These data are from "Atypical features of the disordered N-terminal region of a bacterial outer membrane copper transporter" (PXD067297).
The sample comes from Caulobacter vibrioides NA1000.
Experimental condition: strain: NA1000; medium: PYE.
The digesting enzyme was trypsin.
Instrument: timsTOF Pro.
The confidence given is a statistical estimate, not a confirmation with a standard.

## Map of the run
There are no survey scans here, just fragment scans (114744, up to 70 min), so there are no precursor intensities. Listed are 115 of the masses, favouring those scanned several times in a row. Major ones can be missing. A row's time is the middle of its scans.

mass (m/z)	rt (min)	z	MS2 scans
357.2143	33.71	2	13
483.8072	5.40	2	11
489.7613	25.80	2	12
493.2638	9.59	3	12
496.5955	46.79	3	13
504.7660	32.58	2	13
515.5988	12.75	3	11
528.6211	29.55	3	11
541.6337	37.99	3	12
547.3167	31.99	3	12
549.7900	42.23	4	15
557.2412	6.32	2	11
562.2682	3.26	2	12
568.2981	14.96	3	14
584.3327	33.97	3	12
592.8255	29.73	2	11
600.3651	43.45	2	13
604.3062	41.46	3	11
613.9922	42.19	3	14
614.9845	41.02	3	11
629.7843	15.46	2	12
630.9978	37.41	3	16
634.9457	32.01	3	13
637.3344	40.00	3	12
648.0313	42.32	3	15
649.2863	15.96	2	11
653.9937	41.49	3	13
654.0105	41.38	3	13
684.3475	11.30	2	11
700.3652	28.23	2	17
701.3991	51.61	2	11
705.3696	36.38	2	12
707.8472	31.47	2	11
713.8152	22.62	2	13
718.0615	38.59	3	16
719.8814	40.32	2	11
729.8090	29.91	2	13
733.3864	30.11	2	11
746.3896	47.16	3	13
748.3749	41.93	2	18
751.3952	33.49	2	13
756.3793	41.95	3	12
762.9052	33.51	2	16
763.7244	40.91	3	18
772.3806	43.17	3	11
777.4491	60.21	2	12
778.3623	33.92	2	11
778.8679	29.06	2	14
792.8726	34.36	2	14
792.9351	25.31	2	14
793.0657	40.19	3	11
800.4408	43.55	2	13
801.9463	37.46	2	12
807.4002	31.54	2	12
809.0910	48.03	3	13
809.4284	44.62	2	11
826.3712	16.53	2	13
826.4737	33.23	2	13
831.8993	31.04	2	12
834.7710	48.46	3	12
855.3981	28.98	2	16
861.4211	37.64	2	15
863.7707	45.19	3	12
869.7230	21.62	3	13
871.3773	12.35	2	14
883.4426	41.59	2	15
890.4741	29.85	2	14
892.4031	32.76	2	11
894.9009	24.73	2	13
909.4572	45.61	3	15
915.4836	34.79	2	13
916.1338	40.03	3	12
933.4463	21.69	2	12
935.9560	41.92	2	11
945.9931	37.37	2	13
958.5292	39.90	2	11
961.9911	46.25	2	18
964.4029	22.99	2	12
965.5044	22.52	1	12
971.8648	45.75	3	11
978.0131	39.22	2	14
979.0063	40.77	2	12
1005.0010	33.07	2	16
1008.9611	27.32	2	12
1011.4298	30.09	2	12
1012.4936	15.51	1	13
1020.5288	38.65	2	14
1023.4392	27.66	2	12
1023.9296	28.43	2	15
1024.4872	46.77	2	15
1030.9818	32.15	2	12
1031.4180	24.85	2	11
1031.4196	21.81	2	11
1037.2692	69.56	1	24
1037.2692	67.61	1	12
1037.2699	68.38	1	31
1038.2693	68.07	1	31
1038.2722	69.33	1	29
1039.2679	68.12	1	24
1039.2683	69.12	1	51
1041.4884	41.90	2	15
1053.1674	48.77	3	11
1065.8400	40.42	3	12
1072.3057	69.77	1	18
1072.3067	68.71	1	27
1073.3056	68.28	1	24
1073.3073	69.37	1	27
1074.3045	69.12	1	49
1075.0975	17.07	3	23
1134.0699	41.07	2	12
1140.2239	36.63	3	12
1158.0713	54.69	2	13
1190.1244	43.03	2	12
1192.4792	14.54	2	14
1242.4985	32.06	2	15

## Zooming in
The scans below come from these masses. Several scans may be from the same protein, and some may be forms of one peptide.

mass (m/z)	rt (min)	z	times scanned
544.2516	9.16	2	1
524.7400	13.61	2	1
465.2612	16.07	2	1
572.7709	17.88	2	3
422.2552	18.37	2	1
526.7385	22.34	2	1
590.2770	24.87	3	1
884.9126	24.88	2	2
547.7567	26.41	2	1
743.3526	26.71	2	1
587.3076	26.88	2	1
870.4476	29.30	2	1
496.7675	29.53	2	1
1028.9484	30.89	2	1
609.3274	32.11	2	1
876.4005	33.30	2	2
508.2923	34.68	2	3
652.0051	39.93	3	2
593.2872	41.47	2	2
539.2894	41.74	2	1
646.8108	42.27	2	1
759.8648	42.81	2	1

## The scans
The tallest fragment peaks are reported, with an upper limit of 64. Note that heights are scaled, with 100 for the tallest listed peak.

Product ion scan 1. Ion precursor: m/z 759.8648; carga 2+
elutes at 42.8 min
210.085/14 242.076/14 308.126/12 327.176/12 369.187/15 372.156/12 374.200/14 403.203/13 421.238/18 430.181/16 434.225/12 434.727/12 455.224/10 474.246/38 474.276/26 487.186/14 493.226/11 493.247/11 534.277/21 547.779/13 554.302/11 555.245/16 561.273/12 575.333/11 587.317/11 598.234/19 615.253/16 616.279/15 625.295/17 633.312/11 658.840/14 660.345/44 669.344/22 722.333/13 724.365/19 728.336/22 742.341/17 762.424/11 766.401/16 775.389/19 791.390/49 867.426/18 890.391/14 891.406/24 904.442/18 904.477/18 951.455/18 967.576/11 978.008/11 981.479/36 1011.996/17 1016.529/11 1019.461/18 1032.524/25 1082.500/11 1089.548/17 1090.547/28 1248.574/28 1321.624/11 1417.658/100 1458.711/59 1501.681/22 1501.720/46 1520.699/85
Ion assignments: 474.276 [y3+], 660.345 [y5+], 791.390 [y6+], 904.477 [y7+], 1032.524 [y8+], 1089.548 [y9+], 625.295 [y10++], 1417.658 [y12+], 430.181 [b4+], 615.253 [b6+], 728.336 [b7+], 616.279 [y10-H2O++], 598.234 [b6-NH3+]
Proposed sequence: TPAC[Carbamidomethyl]GQLMGELWR, probability 99%
Protein: N-succinylglutamate 5-semialdehyde dehydrogenase 1 (astD1, Q9AAL5)

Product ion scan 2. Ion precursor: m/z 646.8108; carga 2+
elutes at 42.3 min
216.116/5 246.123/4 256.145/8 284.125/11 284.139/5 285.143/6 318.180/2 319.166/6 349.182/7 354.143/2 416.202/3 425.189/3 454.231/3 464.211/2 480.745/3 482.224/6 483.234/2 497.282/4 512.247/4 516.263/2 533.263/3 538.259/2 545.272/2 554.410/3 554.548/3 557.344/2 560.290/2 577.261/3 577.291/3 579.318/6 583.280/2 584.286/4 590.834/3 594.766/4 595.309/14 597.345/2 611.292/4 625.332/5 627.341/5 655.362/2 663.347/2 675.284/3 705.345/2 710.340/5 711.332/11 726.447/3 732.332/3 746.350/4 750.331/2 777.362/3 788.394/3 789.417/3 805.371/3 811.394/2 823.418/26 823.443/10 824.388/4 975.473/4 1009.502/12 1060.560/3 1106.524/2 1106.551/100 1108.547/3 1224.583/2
Ion assignments: 319.166 [y3+], 482.224 [y4+], 595.309 [y5+], 710.340 [y6+], 823.418 [y7+], 1009.502 [y8+], 1106.551 [y9+], 611.292 [y10++], 284.125 [b3+], 583.280 [b5+], 811.394 [b7+], 464.211 [y4-H2O+], 577.291 [y5-H2O+], 545.272 [y9-NH3++], 256.145 [int PW-CO], 284.139 [int PW], 512.247 [int DPWL], 625.332 [int PWLDL], 788.394 [int PWLDLY]
Proposed sequence: ADPWLDLYGKD, probability 99%
Protein: Zinc dependent phospholipase C/S1-P1 nuclease-family protein (CCNA_01183, A0A0H3C6P5)

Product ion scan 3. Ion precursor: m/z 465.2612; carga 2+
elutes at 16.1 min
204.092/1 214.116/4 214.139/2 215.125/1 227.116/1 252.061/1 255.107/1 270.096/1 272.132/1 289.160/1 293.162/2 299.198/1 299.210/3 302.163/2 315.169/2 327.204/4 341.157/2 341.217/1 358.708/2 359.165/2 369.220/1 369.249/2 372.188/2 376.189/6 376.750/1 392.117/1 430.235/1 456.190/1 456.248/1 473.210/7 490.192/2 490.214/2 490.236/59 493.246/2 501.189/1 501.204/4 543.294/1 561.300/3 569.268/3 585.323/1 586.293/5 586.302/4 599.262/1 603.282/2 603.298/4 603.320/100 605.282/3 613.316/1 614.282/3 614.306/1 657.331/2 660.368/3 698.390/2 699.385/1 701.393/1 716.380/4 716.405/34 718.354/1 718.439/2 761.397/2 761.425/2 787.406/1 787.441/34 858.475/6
Ion assignments: 289.160 [y2+], 376.189 [y3+], 490.236 [y4+], 603.320 [y5+], 302.163 [y5++], 716.405 [y6+], 358.708 [y6++], 787.441 [y7+], 858.475 [y8+], 214.116 [b3+], 327.204 [b4+], 272.132 [y2-NH3+], 359.165 [y3-NH3+], 473.210 [y4-NH3+], 586.293 [y5-NH3+], 293.162 [y5-H2O++], 698.390 [y6-H2O+], 699.385 [y6-NH3+], 299.210 [a4+], 456.248 [precursor-H2O++], 341.217 [int LIN], 369.249 [int AALI]
Proposed sequence: AAALINSNR, probability 99%
Protein: UrcA family protein (CCNA_02728, A0A0H3CAK2)

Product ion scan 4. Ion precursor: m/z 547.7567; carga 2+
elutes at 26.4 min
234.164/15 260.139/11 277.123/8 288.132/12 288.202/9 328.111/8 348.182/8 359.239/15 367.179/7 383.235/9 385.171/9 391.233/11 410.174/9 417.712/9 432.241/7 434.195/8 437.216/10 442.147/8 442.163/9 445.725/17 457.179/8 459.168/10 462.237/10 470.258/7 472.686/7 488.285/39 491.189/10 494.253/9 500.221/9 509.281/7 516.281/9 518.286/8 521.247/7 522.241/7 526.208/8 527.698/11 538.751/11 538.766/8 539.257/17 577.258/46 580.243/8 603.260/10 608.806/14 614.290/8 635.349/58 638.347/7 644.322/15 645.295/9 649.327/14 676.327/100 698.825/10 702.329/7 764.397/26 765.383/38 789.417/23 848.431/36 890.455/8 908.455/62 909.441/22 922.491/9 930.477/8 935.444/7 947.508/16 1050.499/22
Ion assignments: 288.202 [y2+], 359.239 [y3+], 488.285 [y4+], 635.349 [y5+], 764.397 [y6+], 908.455 [y8+], 445.725 [y8-H2O++], 442.163 [b5-H2O+], 538.751 [precursor-H2O++], 539.257 [precursor-NH3++]
Proposed sequence: GEGSEFEALR, probability 99%
Protein: von Willebrand factor type A domain protein (CCNA_00602, A0A0H3C444)

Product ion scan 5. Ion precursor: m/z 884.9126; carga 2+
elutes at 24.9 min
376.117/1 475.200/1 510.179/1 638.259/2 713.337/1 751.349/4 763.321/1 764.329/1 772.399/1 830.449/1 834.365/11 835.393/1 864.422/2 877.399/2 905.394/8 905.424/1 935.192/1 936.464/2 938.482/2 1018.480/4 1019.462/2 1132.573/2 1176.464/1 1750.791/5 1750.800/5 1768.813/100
Ion assignments: 763.321 [y6+], 834.365 [y7+], 905.394 [y8+], 1018.480 [y9+], 475.200 [b4+], 638.259 [b5+], 751.349 [b6+], 864.422 [b7+], 1768.813 [precursor+]
Proposed sequence: C[Carbamidomethyl]KDAYLLAASEQDER, probability 90%
Protein: UrcA family protein (CCNA_02728, A0A0H3CAK2)

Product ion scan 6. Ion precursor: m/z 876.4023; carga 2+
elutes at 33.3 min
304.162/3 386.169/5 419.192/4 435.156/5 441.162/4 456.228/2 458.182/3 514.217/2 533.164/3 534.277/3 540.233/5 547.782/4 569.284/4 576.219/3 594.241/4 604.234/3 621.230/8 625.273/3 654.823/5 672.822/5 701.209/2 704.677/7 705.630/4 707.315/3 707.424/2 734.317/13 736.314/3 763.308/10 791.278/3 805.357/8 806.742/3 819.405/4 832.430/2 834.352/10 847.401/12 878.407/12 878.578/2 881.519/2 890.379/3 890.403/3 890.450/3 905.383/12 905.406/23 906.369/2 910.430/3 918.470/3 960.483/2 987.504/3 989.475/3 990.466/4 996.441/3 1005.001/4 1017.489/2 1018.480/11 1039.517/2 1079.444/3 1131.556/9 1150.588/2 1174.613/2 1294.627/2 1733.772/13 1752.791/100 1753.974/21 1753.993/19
Compared with scan 5, this peptide measures about 17.02 Da lighter. The peaks in common include scan 5's y6+, y7+, y8+ and y9+. Moved by the same mass: scan 5's b5+ to 621.230, b6+ to 734.317, b7+ to 847.401.
Ion assignments: 304.162 [y2+], 419.192 [y3+], 763.308 [y6+], 834.352 [y7+], 905.406 [y8+], 1018.480 [y9+], 1131.556 [y10+], 1294.627 [y11+], 621.230 [b5+], 734.317 [b6+], 847.401 [b7+], 989.475 [b9+], 819.405 [a7+]
Proposed sequence: C[Pyro-carbamidomethyl]KDAYLLAASEQDER, probability 70%
Protein: UrcA family protein (CCNA_02728, A0A0H3CAK2), if the peptide is right

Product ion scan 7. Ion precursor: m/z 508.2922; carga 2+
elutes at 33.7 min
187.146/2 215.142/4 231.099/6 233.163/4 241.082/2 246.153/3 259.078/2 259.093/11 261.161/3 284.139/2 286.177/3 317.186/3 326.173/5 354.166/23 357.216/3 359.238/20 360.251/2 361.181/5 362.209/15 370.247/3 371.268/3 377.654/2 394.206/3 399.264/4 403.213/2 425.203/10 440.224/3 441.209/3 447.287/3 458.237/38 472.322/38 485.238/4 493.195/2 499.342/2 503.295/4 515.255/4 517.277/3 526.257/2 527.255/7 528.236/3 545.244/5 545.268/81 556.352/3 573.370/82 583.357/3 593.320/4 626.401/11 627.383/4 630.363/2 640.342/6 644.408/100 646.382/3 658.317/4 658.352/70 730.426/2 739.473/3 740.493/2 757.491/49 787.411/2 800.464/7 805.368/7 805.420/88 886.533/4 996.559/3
Ion assignments: 246.153 [y2+], 359.238 [y3+], 472.322 [y4+], 573.370 [y5+], 644.408 [y6+], 757.491 [y7+], 886.533 [y8+], 259.093 [b2+], 626.401 [y6-H2O+], 627.383 [y6-NH3+], 739.473 [y7-H2O+], 370.247 [y7-H2O++], 241.082 [b2-H2O+], 354.166 [b3-H2O+], 425.203 [b4-H2O+], 231.099 [a2+], 286.177 [int IAT]
Proposed sequence: EEIATLIAR, probability 99%
Protein: N-succinylglutamate 5-semialdehyde dehydrogenase 1 (astD1, Q9AAL5)

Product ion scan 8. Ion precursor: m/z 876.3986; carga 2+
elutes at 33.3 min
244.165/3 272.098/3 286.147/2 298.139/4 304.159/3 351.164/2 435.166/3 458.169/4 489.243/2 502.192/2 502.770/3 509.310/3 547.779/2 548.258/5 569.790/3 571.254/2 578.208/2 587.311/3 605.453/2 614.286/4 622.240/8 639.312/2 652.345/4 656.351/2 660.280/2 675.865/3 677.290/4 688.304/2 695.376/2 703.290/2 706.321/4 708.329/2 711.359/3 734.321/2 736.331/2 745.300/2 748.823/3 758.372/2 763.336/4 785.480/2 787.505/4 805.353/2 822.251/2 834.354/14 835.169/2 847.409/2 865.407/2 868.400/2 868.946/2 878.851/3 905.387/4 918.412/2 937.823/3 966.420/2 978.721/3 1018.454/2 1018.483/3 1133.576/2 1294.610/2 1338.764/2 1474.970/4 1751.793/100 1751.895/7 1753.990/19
Ion assignments: 304.159 [y2+], 763.336 [y6+], 834.354 [y7+], 905.387 [y8+], 1018.483 [y9+], 1294.610 [y11+], 458.169 [b4+], 734.321 [b6+], 847.409 [b7+], 286.147 [y2-H2O+], 745.300 [y6-H2O+], 639.312 [y11-NH3++], 706.321 [a6+], 1751.793 [precursor+]
Proposed sequence: C[Pyro-carbamidomethyl]KDAYLLAASEQDER, probability 35%
Protein: UrcA family protein (CCNA_02728, A0A0H3CAK2), if the peptide is right

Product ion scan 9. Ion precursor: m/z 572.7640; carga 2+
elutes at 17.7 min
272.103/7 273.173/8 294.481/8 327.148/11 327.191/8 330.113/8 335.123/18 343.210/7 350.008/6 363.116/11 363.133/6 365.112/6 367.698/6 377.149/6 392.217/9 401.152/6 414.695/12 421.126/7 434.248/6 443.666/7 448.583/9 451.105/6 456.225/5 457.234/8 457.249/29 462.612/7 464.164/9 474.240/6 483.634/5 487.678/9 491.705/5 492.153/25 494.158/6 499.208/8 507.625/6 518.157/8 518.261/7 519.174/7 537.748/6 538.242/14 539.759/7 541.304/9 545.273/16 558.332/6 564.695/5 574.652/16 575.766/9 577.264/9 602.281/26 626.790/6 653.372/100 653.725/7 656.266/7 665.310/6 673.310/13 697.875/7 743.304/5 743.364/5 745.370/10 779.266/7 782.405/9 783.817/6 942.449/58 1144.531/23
Ion assignments: 343.210 [y3+], 457.249 [y5+], 653.372 [y7+], 327.191 [y7++], 782.405 [y8+], 942.449 [y9+], 363.116 [b3+], 492.153 [b4+], 335.123 [a3+], 464.164 [a4+], 1144.531 [precursor+]
Proposed sequence: AMC[Carbamidomethyl]EPVGGAPR, probability 99%
Protein: von Willebrand factor type A domain protein (CCNA_00602, A0A0H3C444)

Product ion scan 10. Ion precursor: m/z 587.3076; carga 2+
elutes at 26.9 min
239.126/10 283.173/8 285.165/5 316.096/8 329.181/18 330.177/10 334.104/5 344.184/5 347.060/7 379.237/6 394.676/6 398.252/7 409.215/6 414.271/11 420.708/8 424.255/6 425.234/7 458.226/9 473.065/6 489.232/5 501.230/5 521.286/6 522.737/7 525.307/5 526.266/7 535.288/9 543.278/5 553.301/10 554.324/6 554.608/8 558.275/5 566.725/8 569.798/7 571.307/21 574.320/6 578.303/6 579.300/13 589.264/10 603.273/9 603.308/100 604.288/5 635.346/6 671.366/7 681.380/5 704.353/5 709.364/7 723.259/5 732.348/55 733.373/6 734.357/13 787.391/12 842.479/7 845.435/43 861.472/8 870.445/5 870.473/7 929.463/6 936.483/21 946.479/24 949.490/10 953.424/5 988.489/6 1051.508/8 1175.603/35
Ion assignments: 603.308 [y5+], 732.348 [y6+], 845.435 [y7+], 946.479 [y8+], 329.181 [b4+], 571.307 [b6+], 489.232 [y4-NH3+], 929.463 [y8-NH3+], 424.255 [b5-H2O+], 553.301 [b6-H2O+], 578.303 [precursor-H2O++]
Proposed sequence: GGLTLEPTETR, probability 90%
Protein: von Willebrand factor type A domain protein (CCNA_00602, A0A0H3C444)

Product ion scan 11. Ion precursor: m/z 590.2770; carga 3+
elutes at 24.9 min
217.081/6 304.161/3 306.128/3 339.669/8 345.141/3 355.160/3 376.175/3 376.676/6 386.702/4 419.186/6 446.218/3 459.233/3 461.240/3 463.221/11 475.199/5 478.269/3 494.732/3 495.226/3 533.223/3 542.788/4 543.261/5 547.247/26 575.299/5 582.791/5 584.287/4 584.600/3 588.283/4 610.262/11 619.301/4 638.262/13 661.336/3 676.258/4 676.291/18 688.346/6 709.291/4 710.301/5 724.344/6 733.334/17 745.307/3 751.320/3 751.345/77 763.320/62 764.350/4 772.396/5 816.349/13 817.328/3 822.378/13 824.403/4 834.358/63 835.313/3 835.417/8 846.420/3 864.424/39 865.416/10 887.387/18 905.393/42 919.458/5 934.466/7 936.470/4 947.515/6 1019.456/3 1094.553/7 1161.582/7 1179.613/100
The same neutral mass as scan 5, at another charge and at about the same time. Shared peaks include that scan's b4+, b5+, b6+, b7+, y6+, y7+ and y8+.
Ion assignments: 304.161 [y2+], 419.186 [y3+], 547.247 [y4+], 676.291 [y5+], 763.320 [y6+], 834.358 [y7+], 905.393 [y8+], 475.199 [b4+], 638.262 [b5+], 751.345 [b6+], 376.175 [b6++], 864.424 [b7+], 733.334 [b13++], 745.307 [y6-H2O+], 816.349 [y7-H2O+], 817.328 [y7-NH3+], 887.387 [y8-H2O+], 846.420 [b7-H2O+], 459.233 [b8-H2O++], 610.262 [a5+], 584.600 [precursor-NH3+++], 217.081 [int SE], 345.141 [int SEQ], 463.221 [int DAYL]
Proposed sequence: C[Carbamidomethyl]KDAYLLAASEQDER, probability 99%
Protein: UrcA family protein (CCNA_02728, A0A0H3CAK2)

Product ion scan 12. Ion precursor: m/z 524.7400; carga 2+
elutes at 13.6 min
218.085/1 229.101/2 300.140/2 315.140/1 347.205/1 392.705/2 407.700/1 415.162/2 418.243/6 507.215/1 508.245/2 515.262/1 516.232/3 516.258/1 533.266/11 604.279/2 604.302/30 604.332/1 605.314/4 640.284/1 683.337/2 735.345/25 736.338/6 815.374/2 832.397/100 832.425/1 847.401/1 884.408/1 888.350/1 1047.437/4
Ion assignments: 347.205 [y3+], 418.243 [y4+], 533.266 [y5+], 604.302 [y6+], 735.345 [y7+], 832.397 [y8+], 515.262 [y5-H2O+], 815.374 [y8-NH3+], 407.700 [y8-H2O++], 516.232 [precursor-NH3++], 229.101 [int PM], 300.140 [int PMA], 415.162 [int PMAD]
Proposed sequence: SEPMADATAR, probability 99%
Protein: N-succinylglutamate 5-semialdehyde dehydrogenase 1 (astD1, Q9AAL5)

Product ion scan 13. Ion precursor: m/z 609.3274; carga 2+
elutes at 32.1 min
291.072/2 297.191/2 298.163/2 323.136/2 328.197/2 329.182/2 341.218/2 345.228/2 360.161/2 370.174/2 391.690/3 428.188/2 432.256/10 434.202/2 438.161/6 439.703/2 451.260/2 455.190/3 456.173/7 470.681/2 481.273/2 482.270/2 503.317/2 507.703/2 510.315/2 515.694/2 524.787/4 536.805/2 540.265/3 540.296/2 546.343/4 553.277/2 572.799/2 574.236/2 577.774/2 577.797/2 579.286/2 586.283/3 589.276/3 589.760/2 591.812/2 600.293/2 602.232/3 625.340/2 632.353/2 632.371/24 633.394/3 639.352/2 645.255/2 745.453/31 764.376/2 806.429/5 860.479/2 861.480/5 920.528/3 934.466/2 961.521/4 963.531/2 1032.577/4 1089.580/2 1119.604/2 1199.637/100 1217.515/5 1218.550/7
Ion assignments: 345.228 [y3+], 432.256 [y4+], 632.371 [y6+], 745.453 [y7+], 860.479 [y8+], 961.521 [y9+], 481.273 [y9++], 1032.577 [y10+], 1089.580 [y11+], 586.283 [b6+], 328.197 [y3-NH3+], 455.190 [b5-H2O+], 456.173 [b5-NH3+]
Proposed sequence: QGATDLSLSGIR, probability 99%
Protein: Cytochrome c family protein (CCNA_00593, A0A0H3C5U3)

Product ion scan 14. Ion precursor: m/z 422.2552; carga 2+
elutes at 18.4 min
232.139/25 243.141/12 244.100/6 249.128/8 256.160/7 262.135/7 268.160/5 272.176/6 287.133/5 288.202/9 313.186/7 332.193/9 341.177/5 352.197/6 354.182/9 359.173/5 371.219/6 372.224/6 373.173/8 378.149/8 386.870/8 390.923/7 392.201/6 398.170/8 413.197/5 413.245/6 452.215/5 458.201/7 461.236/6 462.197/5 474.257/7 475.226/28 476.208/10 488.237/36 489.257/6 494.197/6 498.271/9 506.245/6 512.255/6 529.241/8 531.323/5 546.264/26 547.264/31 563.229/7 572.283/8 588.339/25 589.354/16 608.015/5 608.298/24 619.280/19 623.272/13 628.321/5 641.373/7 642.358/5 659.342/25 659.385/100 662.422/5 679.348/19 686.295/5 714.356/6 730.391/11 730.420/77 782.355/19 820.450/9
Ion assignments: 288.202 [y2+], 531.323 [y5+], 588.339 [y6+], 659.385 [y7+], 730.420 [y8+], 313.186 [b4+], 641.373 [y7-H2O+], 642.358 [y7-NH3+], 413.245 [precursor-H2O++]
Proposed sequence: IAAGATALR, probability 99%
Protein: Zinc dependent phospholipase C/S1-P1 nuclease-family protein (CCNA_01183, A0A0H3C6P5)

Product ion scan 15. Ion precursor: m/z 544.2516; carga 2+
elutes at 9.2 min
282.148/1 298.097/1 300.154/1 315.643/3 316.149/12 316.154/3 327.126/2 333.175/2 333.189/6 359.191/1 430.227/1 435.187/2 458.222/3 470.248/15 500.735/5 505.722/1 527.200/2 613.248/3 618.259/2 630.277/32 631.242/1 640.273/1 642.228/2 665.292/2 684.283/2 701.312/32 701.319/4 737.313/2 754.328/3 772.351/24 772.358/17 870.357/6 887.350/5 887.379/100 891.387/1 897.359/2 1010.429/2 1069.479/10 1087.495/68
Ion assignments: 333.189 [y3+], 470.248 [y4+], 630.277 [y5+], 315.643 [y5++], 701.312 [y6+], 772.351 [y7+], 887.379 [y8+], 500.735 [y9++], 316.149 [b3+], 458.222 [b5+], 618.259 [b6+], 613.248 [y5-NH3+], 684.283 [y6-NH3+], 754.328 [y7-H2O+], 870.357 [y8-NH3+], 435.187 [y8-H2O++], 737.313 [b7-H2O+], 430.227 [a5+], 1087.495 [precursor+], 298.097 [int C[Carbamidomethyl]H], 300.154 [int IDA]
Proposed sequence: SIDAAC[Carbamidomethyl]HSAR, probability 99%
Protein: N-succinylglutamate 5-semialdehyde dehydrogenase 1 (astD1, Q9AAL5)

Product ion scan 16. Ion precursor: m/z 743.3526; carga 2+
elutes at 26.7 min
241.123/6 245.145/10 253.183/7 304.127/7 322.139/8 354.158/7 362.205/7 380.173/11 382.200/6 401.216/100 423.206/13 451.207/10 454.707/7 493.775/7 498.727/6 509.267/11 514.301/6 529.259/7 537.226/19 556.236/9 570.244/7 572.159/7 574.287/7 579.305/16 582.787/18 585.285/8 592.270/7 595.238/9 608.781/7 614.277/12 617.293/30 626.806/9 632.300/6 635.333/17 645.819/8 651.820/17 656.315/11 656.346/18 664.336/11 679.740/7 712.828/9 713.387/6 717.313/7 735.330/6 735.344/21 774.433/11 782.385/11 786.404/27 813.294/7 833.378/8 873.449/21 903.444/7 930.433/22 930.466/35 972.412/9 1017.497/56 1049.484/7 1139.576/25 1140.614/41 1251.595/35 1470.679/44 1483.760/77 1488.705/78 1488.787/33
Ion assignments: 401.216 [y3+], 514.301 [y4+], 786.404 [y7+], 873.449 [y8+], 930.466 [y9+], 1017.497 [y10+], 582.787 [y11++], 1251.595 [y12+], 322.139 [b3+], 556.236 [b5+], 972.412 [b10+], 617.293 [y12-H2O++], 304.127 [b3-H2O+]
Proposed sequence: AYSFSGSSQGLPER, probability 99%
Protein: Type IV secretory pathway, VirB9 channel protein (CCNA_02503, A0A0H3CCA3)

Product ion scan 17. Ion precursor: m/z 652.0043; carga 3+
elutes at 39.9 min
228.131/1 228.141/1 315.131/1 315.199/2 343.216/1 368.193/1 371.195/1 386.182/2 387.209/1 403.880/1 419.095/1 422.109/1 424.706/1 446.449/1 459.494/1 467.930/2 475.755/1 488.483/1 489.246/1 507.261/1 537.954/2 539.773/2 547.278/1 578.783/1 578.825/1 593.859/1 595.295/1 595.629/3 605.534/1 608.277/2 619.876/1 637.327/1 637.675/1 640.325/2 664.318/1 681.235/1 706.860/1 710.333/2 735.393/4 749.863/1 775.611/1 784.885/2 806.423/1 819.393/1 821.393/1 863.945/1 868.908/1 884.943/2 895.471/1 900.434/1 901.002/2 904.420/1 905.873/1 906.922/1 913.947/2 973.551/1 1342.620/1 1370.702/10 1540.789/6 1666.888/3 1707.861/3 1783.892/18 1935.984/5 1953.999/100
Ion assignments: -
Proposed sequence: unassigned

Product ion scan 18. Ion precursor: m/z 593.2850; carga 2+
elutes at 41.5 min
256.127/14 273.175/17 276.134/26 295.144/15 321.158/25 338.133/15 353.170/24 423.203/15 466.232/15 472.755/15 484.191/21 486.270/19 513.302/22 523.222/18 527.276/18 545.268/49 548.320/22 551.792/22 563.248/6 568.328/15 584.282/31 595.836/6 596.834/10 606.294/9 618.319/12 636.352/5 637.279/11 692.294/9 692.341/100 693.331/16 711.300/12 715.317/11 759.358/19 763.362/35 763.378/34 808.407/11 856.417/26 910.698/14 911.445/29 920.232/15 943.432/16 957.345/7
Ion assignments: 545.268 [y5+], 692.341 [y6+], 763.378 [y7+], 276.134 [b3+], 423.203 [b4+], 584.282 [precursor-H2O++], 256.127 [int SAP]
Proposed sequence: AGFFAFDSAPR, probability 90%
Protein: von Willebrand factor type A domain protein (CCNA_00602, A0A0H3C444)

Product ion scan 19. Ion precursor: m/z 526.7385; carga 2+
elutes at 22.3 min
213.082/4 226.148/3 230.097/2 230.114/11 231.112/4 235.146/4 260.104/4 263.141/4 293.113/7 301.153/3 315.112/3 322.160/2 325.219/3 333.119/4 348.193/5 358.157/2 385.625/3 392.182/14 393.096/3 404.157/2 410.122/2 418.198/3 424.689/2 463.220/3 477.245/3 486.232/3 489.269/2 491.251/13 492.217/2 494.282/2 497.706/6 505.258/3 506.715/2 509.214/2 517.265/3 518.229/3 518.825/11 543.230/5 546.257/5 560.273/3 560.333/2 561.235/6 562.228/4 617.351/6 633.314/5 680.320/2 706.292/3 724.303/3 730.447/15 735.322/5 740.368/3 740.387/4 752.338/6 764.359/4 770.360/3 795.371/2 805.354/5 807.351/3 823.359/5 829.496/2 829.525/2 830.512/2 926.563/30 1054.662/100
Ion assignments: 230.114 [y2+], 301.153 [y3+], 562.228 [y5+], 263.141 [b2+], 392.182 [b3+], 491.251 [b4+], 752.338 [b6+], 823.359 [b7+], 805.354 [b7-H2O+], 235.146 [a2+], 795.371 [a7+], 518.229 [precursor-NH3++]
Proposed sequence: VYEVC[Carbamidomethyl]TAPN, probability 99%
Protein: UrcA family protein (CCNA_02728, A0A0H3CAK2)

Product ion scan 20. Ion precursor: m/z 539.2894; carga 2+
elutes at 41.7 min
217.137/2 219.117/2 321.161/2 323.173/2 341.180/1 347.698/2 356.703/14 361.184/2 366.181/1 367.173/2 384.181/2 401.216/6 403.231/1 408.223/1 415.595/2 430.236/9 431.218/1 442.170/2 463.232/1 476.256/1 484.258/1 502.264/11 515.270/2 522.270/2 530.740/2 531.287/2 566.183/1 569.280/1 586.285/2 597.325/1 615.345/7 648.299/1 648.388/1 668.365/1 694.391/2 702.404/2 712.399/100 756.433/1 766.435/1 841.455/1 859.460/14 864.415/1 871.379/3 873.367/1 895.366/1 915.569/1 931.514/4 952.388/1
Ion assignments: 401.216 [y3+], 502.264 [y4+], 615.345 [y5+], 712.399 [y6+], 356.703 [y6++], 859.460 [y7+], 430.236 [y7++], 366.181 [b3+], 463.232 [b4+], 384.181 [y3-NH3+], 484.258 [y4-H2O+], 597.325 [y5-H2O+], 694.391 [y6-H2O+], 347.698 [y6-H2O++], 841.455 [y7-H2O+]
Proposed sequence: FAFPLTPER, probability 99%
Protein: von Willebrand factor type A domain protein (CCNA_00602, A0A0H3C444)

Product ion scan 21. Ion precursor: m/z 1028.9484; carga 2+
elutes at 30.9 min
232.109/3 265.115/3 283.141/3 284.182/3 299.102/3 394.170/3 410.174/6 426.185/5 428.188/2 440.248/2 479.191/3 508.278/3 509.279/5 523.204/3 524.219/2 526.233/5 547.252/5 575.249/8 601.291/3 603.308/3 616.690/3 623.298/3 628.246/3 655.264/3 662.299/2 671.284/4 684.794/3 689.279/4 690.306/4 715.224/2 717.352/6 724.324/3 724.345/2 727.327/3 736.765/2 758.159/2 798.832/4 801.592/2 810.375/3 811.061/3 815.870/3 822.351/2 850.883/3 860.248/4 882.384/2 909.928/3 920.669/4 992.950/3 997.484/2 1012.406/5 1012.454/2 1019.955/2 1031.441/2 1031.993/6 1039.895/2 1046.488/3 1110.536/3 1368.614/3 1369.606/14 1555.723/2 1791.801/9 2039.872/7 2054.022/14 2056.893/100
Ion assignments: 508.278 [y4+], 623.298 [y5+], 724.345 [y6+], 997.484 [y9+], 1368.614 [y12+], 265.115 [b2+], 428.188 [b3+], 575.249 [b4+], 410.174 [b3-H2O+], 671.284 [b5-H2O+], 882.384 [b7-H2O+], 547.252 [a4+], 1019.955 [precursor-H2O++], 2056.893 [precursor+]
Proposed sequence: YTYFNPNC[Carbamidomethyl]TTATDPTYK, probability 90%
Protein: Cytochrome c family protein (CCNA_00593, A0A0H3C5U3)

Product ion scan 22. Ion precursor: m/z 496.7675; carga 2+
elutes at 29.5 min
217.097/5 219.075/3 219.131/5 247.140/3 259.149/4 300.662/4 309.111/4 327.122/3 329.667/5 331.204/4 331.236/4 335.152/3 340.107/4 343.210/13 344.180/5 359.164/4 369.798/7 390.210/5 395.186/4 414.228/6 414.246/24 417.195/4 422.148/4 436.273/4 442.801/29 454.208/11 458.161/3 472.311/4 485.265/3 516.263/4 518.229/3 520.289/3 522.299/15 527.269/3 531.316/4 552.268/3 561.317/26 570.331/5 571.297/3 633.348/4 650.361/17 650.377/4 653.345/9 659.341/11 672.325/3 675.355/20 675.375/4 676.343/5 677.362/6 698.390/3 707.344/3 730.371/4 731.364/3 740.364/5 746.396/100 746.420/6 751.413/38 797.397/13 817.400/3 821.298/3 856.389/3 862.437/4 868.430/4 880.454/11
Ion assignments: 343.210 [y3+], 414.246 [y4+], 561.317 [y5+], 675.355 [y6+], 746.396 [y7+], 247.140 [b2+], 329.667 [y6-NH3++]
Proposed sequence: FVANFAPAR, probability 99%
Protein: von Willebrand factor type A domain protein (CCNA_00602, A0A0H3C444)
Another precursor seems to contribute: LETQSFLR, 2+, precursor 497.27. Ions: 344.180 [b3+], 650.361 [y5+], 751.413 [y6+], 880.454 [y7+]

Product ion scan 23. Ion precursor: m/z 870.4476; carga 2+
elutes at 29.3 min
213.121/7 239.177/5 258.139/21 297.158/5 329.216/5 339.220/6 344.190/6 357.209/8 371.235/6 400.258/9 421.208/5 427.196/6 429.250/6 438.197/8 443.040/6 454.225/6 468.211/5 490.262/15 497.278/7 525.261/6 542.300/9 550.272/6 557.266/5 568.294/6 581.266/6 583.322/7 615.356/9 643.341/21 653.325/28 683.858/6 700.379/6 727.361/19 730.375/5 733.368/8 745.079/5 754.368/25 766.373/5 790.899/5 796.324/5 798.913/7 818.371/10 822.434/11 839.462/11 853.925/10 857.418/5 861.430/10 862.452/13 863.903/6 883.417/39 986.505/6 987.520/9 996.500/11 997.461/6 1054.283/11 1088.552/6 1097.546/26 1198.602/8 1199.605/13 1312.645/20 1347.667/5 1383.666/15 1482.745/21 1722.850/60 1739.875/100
Ion assignments: 490.262 [y4+], 653.325 [y5+], 754.368 [y6+], 883.417 [y7+], 996.500 [y8+], 1097.546 [y9+], 1198.602 [y10+], 1312.645 [y11+], 1383.666 [y12+], 1482.745 [y13+], 357.209 [b4+], 542.300 [b6+], 643.341 [b7+], 986.505 [b10+], 344.190 [y3-H2O+], 733.368 [y13-NH3++], 525.261 [b6-NH3+], 727.361 [b8-NH3+], 839.462 [b9-H2O+], 329.216 [a4+], 861.430 [precursor-H2O++], 1739.875 [precursor+]
Proposed sequence: SGIVANTTLETYQQSK, probability 99%
Protein: Cytochrome c family protein (CCNA_00593, A0A0H3C5U3)

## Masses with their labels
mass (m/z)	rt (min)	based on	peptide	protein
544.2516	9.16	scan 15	SIDAAC[Carbamidomethyl]HSAR	astD1
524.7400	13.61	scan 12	SEPMADATAR	astD1
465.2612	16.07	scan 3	AAALINSNR	UrcA family protein (A0A0H3CAK2)
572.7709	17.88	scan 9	AMC[Carbamidomethyl]EPVGGAPR	von Willebrand factor type A domain protein (A0A0H3C444)
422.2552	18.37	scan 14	IAAGATALR	Zinc dependent phospholipase C/S1-P1 nuclease-family protein (A0A0H3C6P5)
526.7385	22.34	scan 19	VYEVC[Carbamidomethyl]TAPN	UrcA family protein (A0A0H3CAK2)
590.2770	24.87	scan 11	C[Carbamidomethyl]KDAYLLAASEQDER	UrcA family protein (A0A0H3CAK2)
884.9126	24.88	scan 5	C[Carbamidomethyl]KDAYLLAASEQDER	UrcA family protein (A0A0H3CAK2)
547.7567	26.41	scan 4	GEGSEFEALR	von Willebrand factor type A domain protein (A0A0H3C444)
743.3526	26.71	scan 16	AYSFSGSSQGLPER	Type IV secretory pathway, VirB9 channel protein (A0A0H3CCA3)
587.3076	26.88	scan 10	GGLTLEPTETR	von Willebrand factor type A domain protein (A0A0H3C444)
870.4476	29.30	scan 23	SGIVANTTLETYQQSK	Cytochrome c family protein (A0A0H3C5U3)
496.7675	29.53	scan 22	FVANFAPAR	von Willebrand factor type A domain protein (A0A0H3C444)
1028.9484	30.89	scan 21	YTYFNPNC[Carbamidomethyl]TTATDPTYK	Cytochrome c family protein (A0A0H3C5U3)
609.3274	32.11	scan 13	QGATDLSLSGIR	Cytochrome c family protein (A0A0H3C5U3)
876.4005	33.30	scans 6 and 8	C[Pyro-carbamidomethyl]KDAYLLAASEQDER (uncertain)	UrcA family protein (A0A0H3CAK2), if the peptide is right
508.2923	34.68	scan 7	EEIATLIAR	astD1
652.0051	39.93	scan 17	unassigned	-
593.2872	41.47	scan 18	AGFFAFDSAPR	von Willebrand factor type A domain protein (A0A0H3C444)
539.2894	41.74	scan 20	FAFPLTPER	von Willebrand factor type A domain protein (A0A0H3C444)
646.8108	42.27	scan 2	ADPWLDLYGKD	Zinc dependent phospholipase C/S1-P1 nuclease-family protein (A0A0H3C6P5)
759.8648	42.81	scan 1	TPAC[Carbamidomethyl]GQLMGELWR	astD1

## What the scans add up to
- Scans 1, 7, 12 and 15: 4 peptides of N-succinylglutamate 5-semialdehyde dehydrogenase 1 (astD1, Q9AAL5). These scans cover residues 27-36, 66-74, 109-118 and 162-174 of its 472 residues.
- Scans 2 and 14: 2 peptides of Zinc dependent phospholipase C/S1-P1 nuclease-family protein (CCNA_01183, A0A0H3C6P5). These scans cover residues 293-301 and 332-342 of its 342 residues.
- Scans 3, 5, 11 and 19: 3 peptides of UrcA family protein (CCNA_02728, A0A0H3CAK2). These scans cover residues 65-88 and 93-101 of its 101 residues. Scans 6 and 8 may belong here too.
- Scans 4, 9, 10, 18, 20 and 22: 6 peptides of von Willebrand factor type A domain protein (CCNA_00602, A0A0H3C444). These scans cover residues 55-65, 77-85, 118-126, 190-199, 243-253 and 275-285 of its 437 residues.
- Scans 13, 21 and 23: 3 peptides of Cytochrome c family protein (CCNA_00593, A0A0H3C5U3). These scans cover residues 154-165, 347-363 and 455-470 of its 527 residues.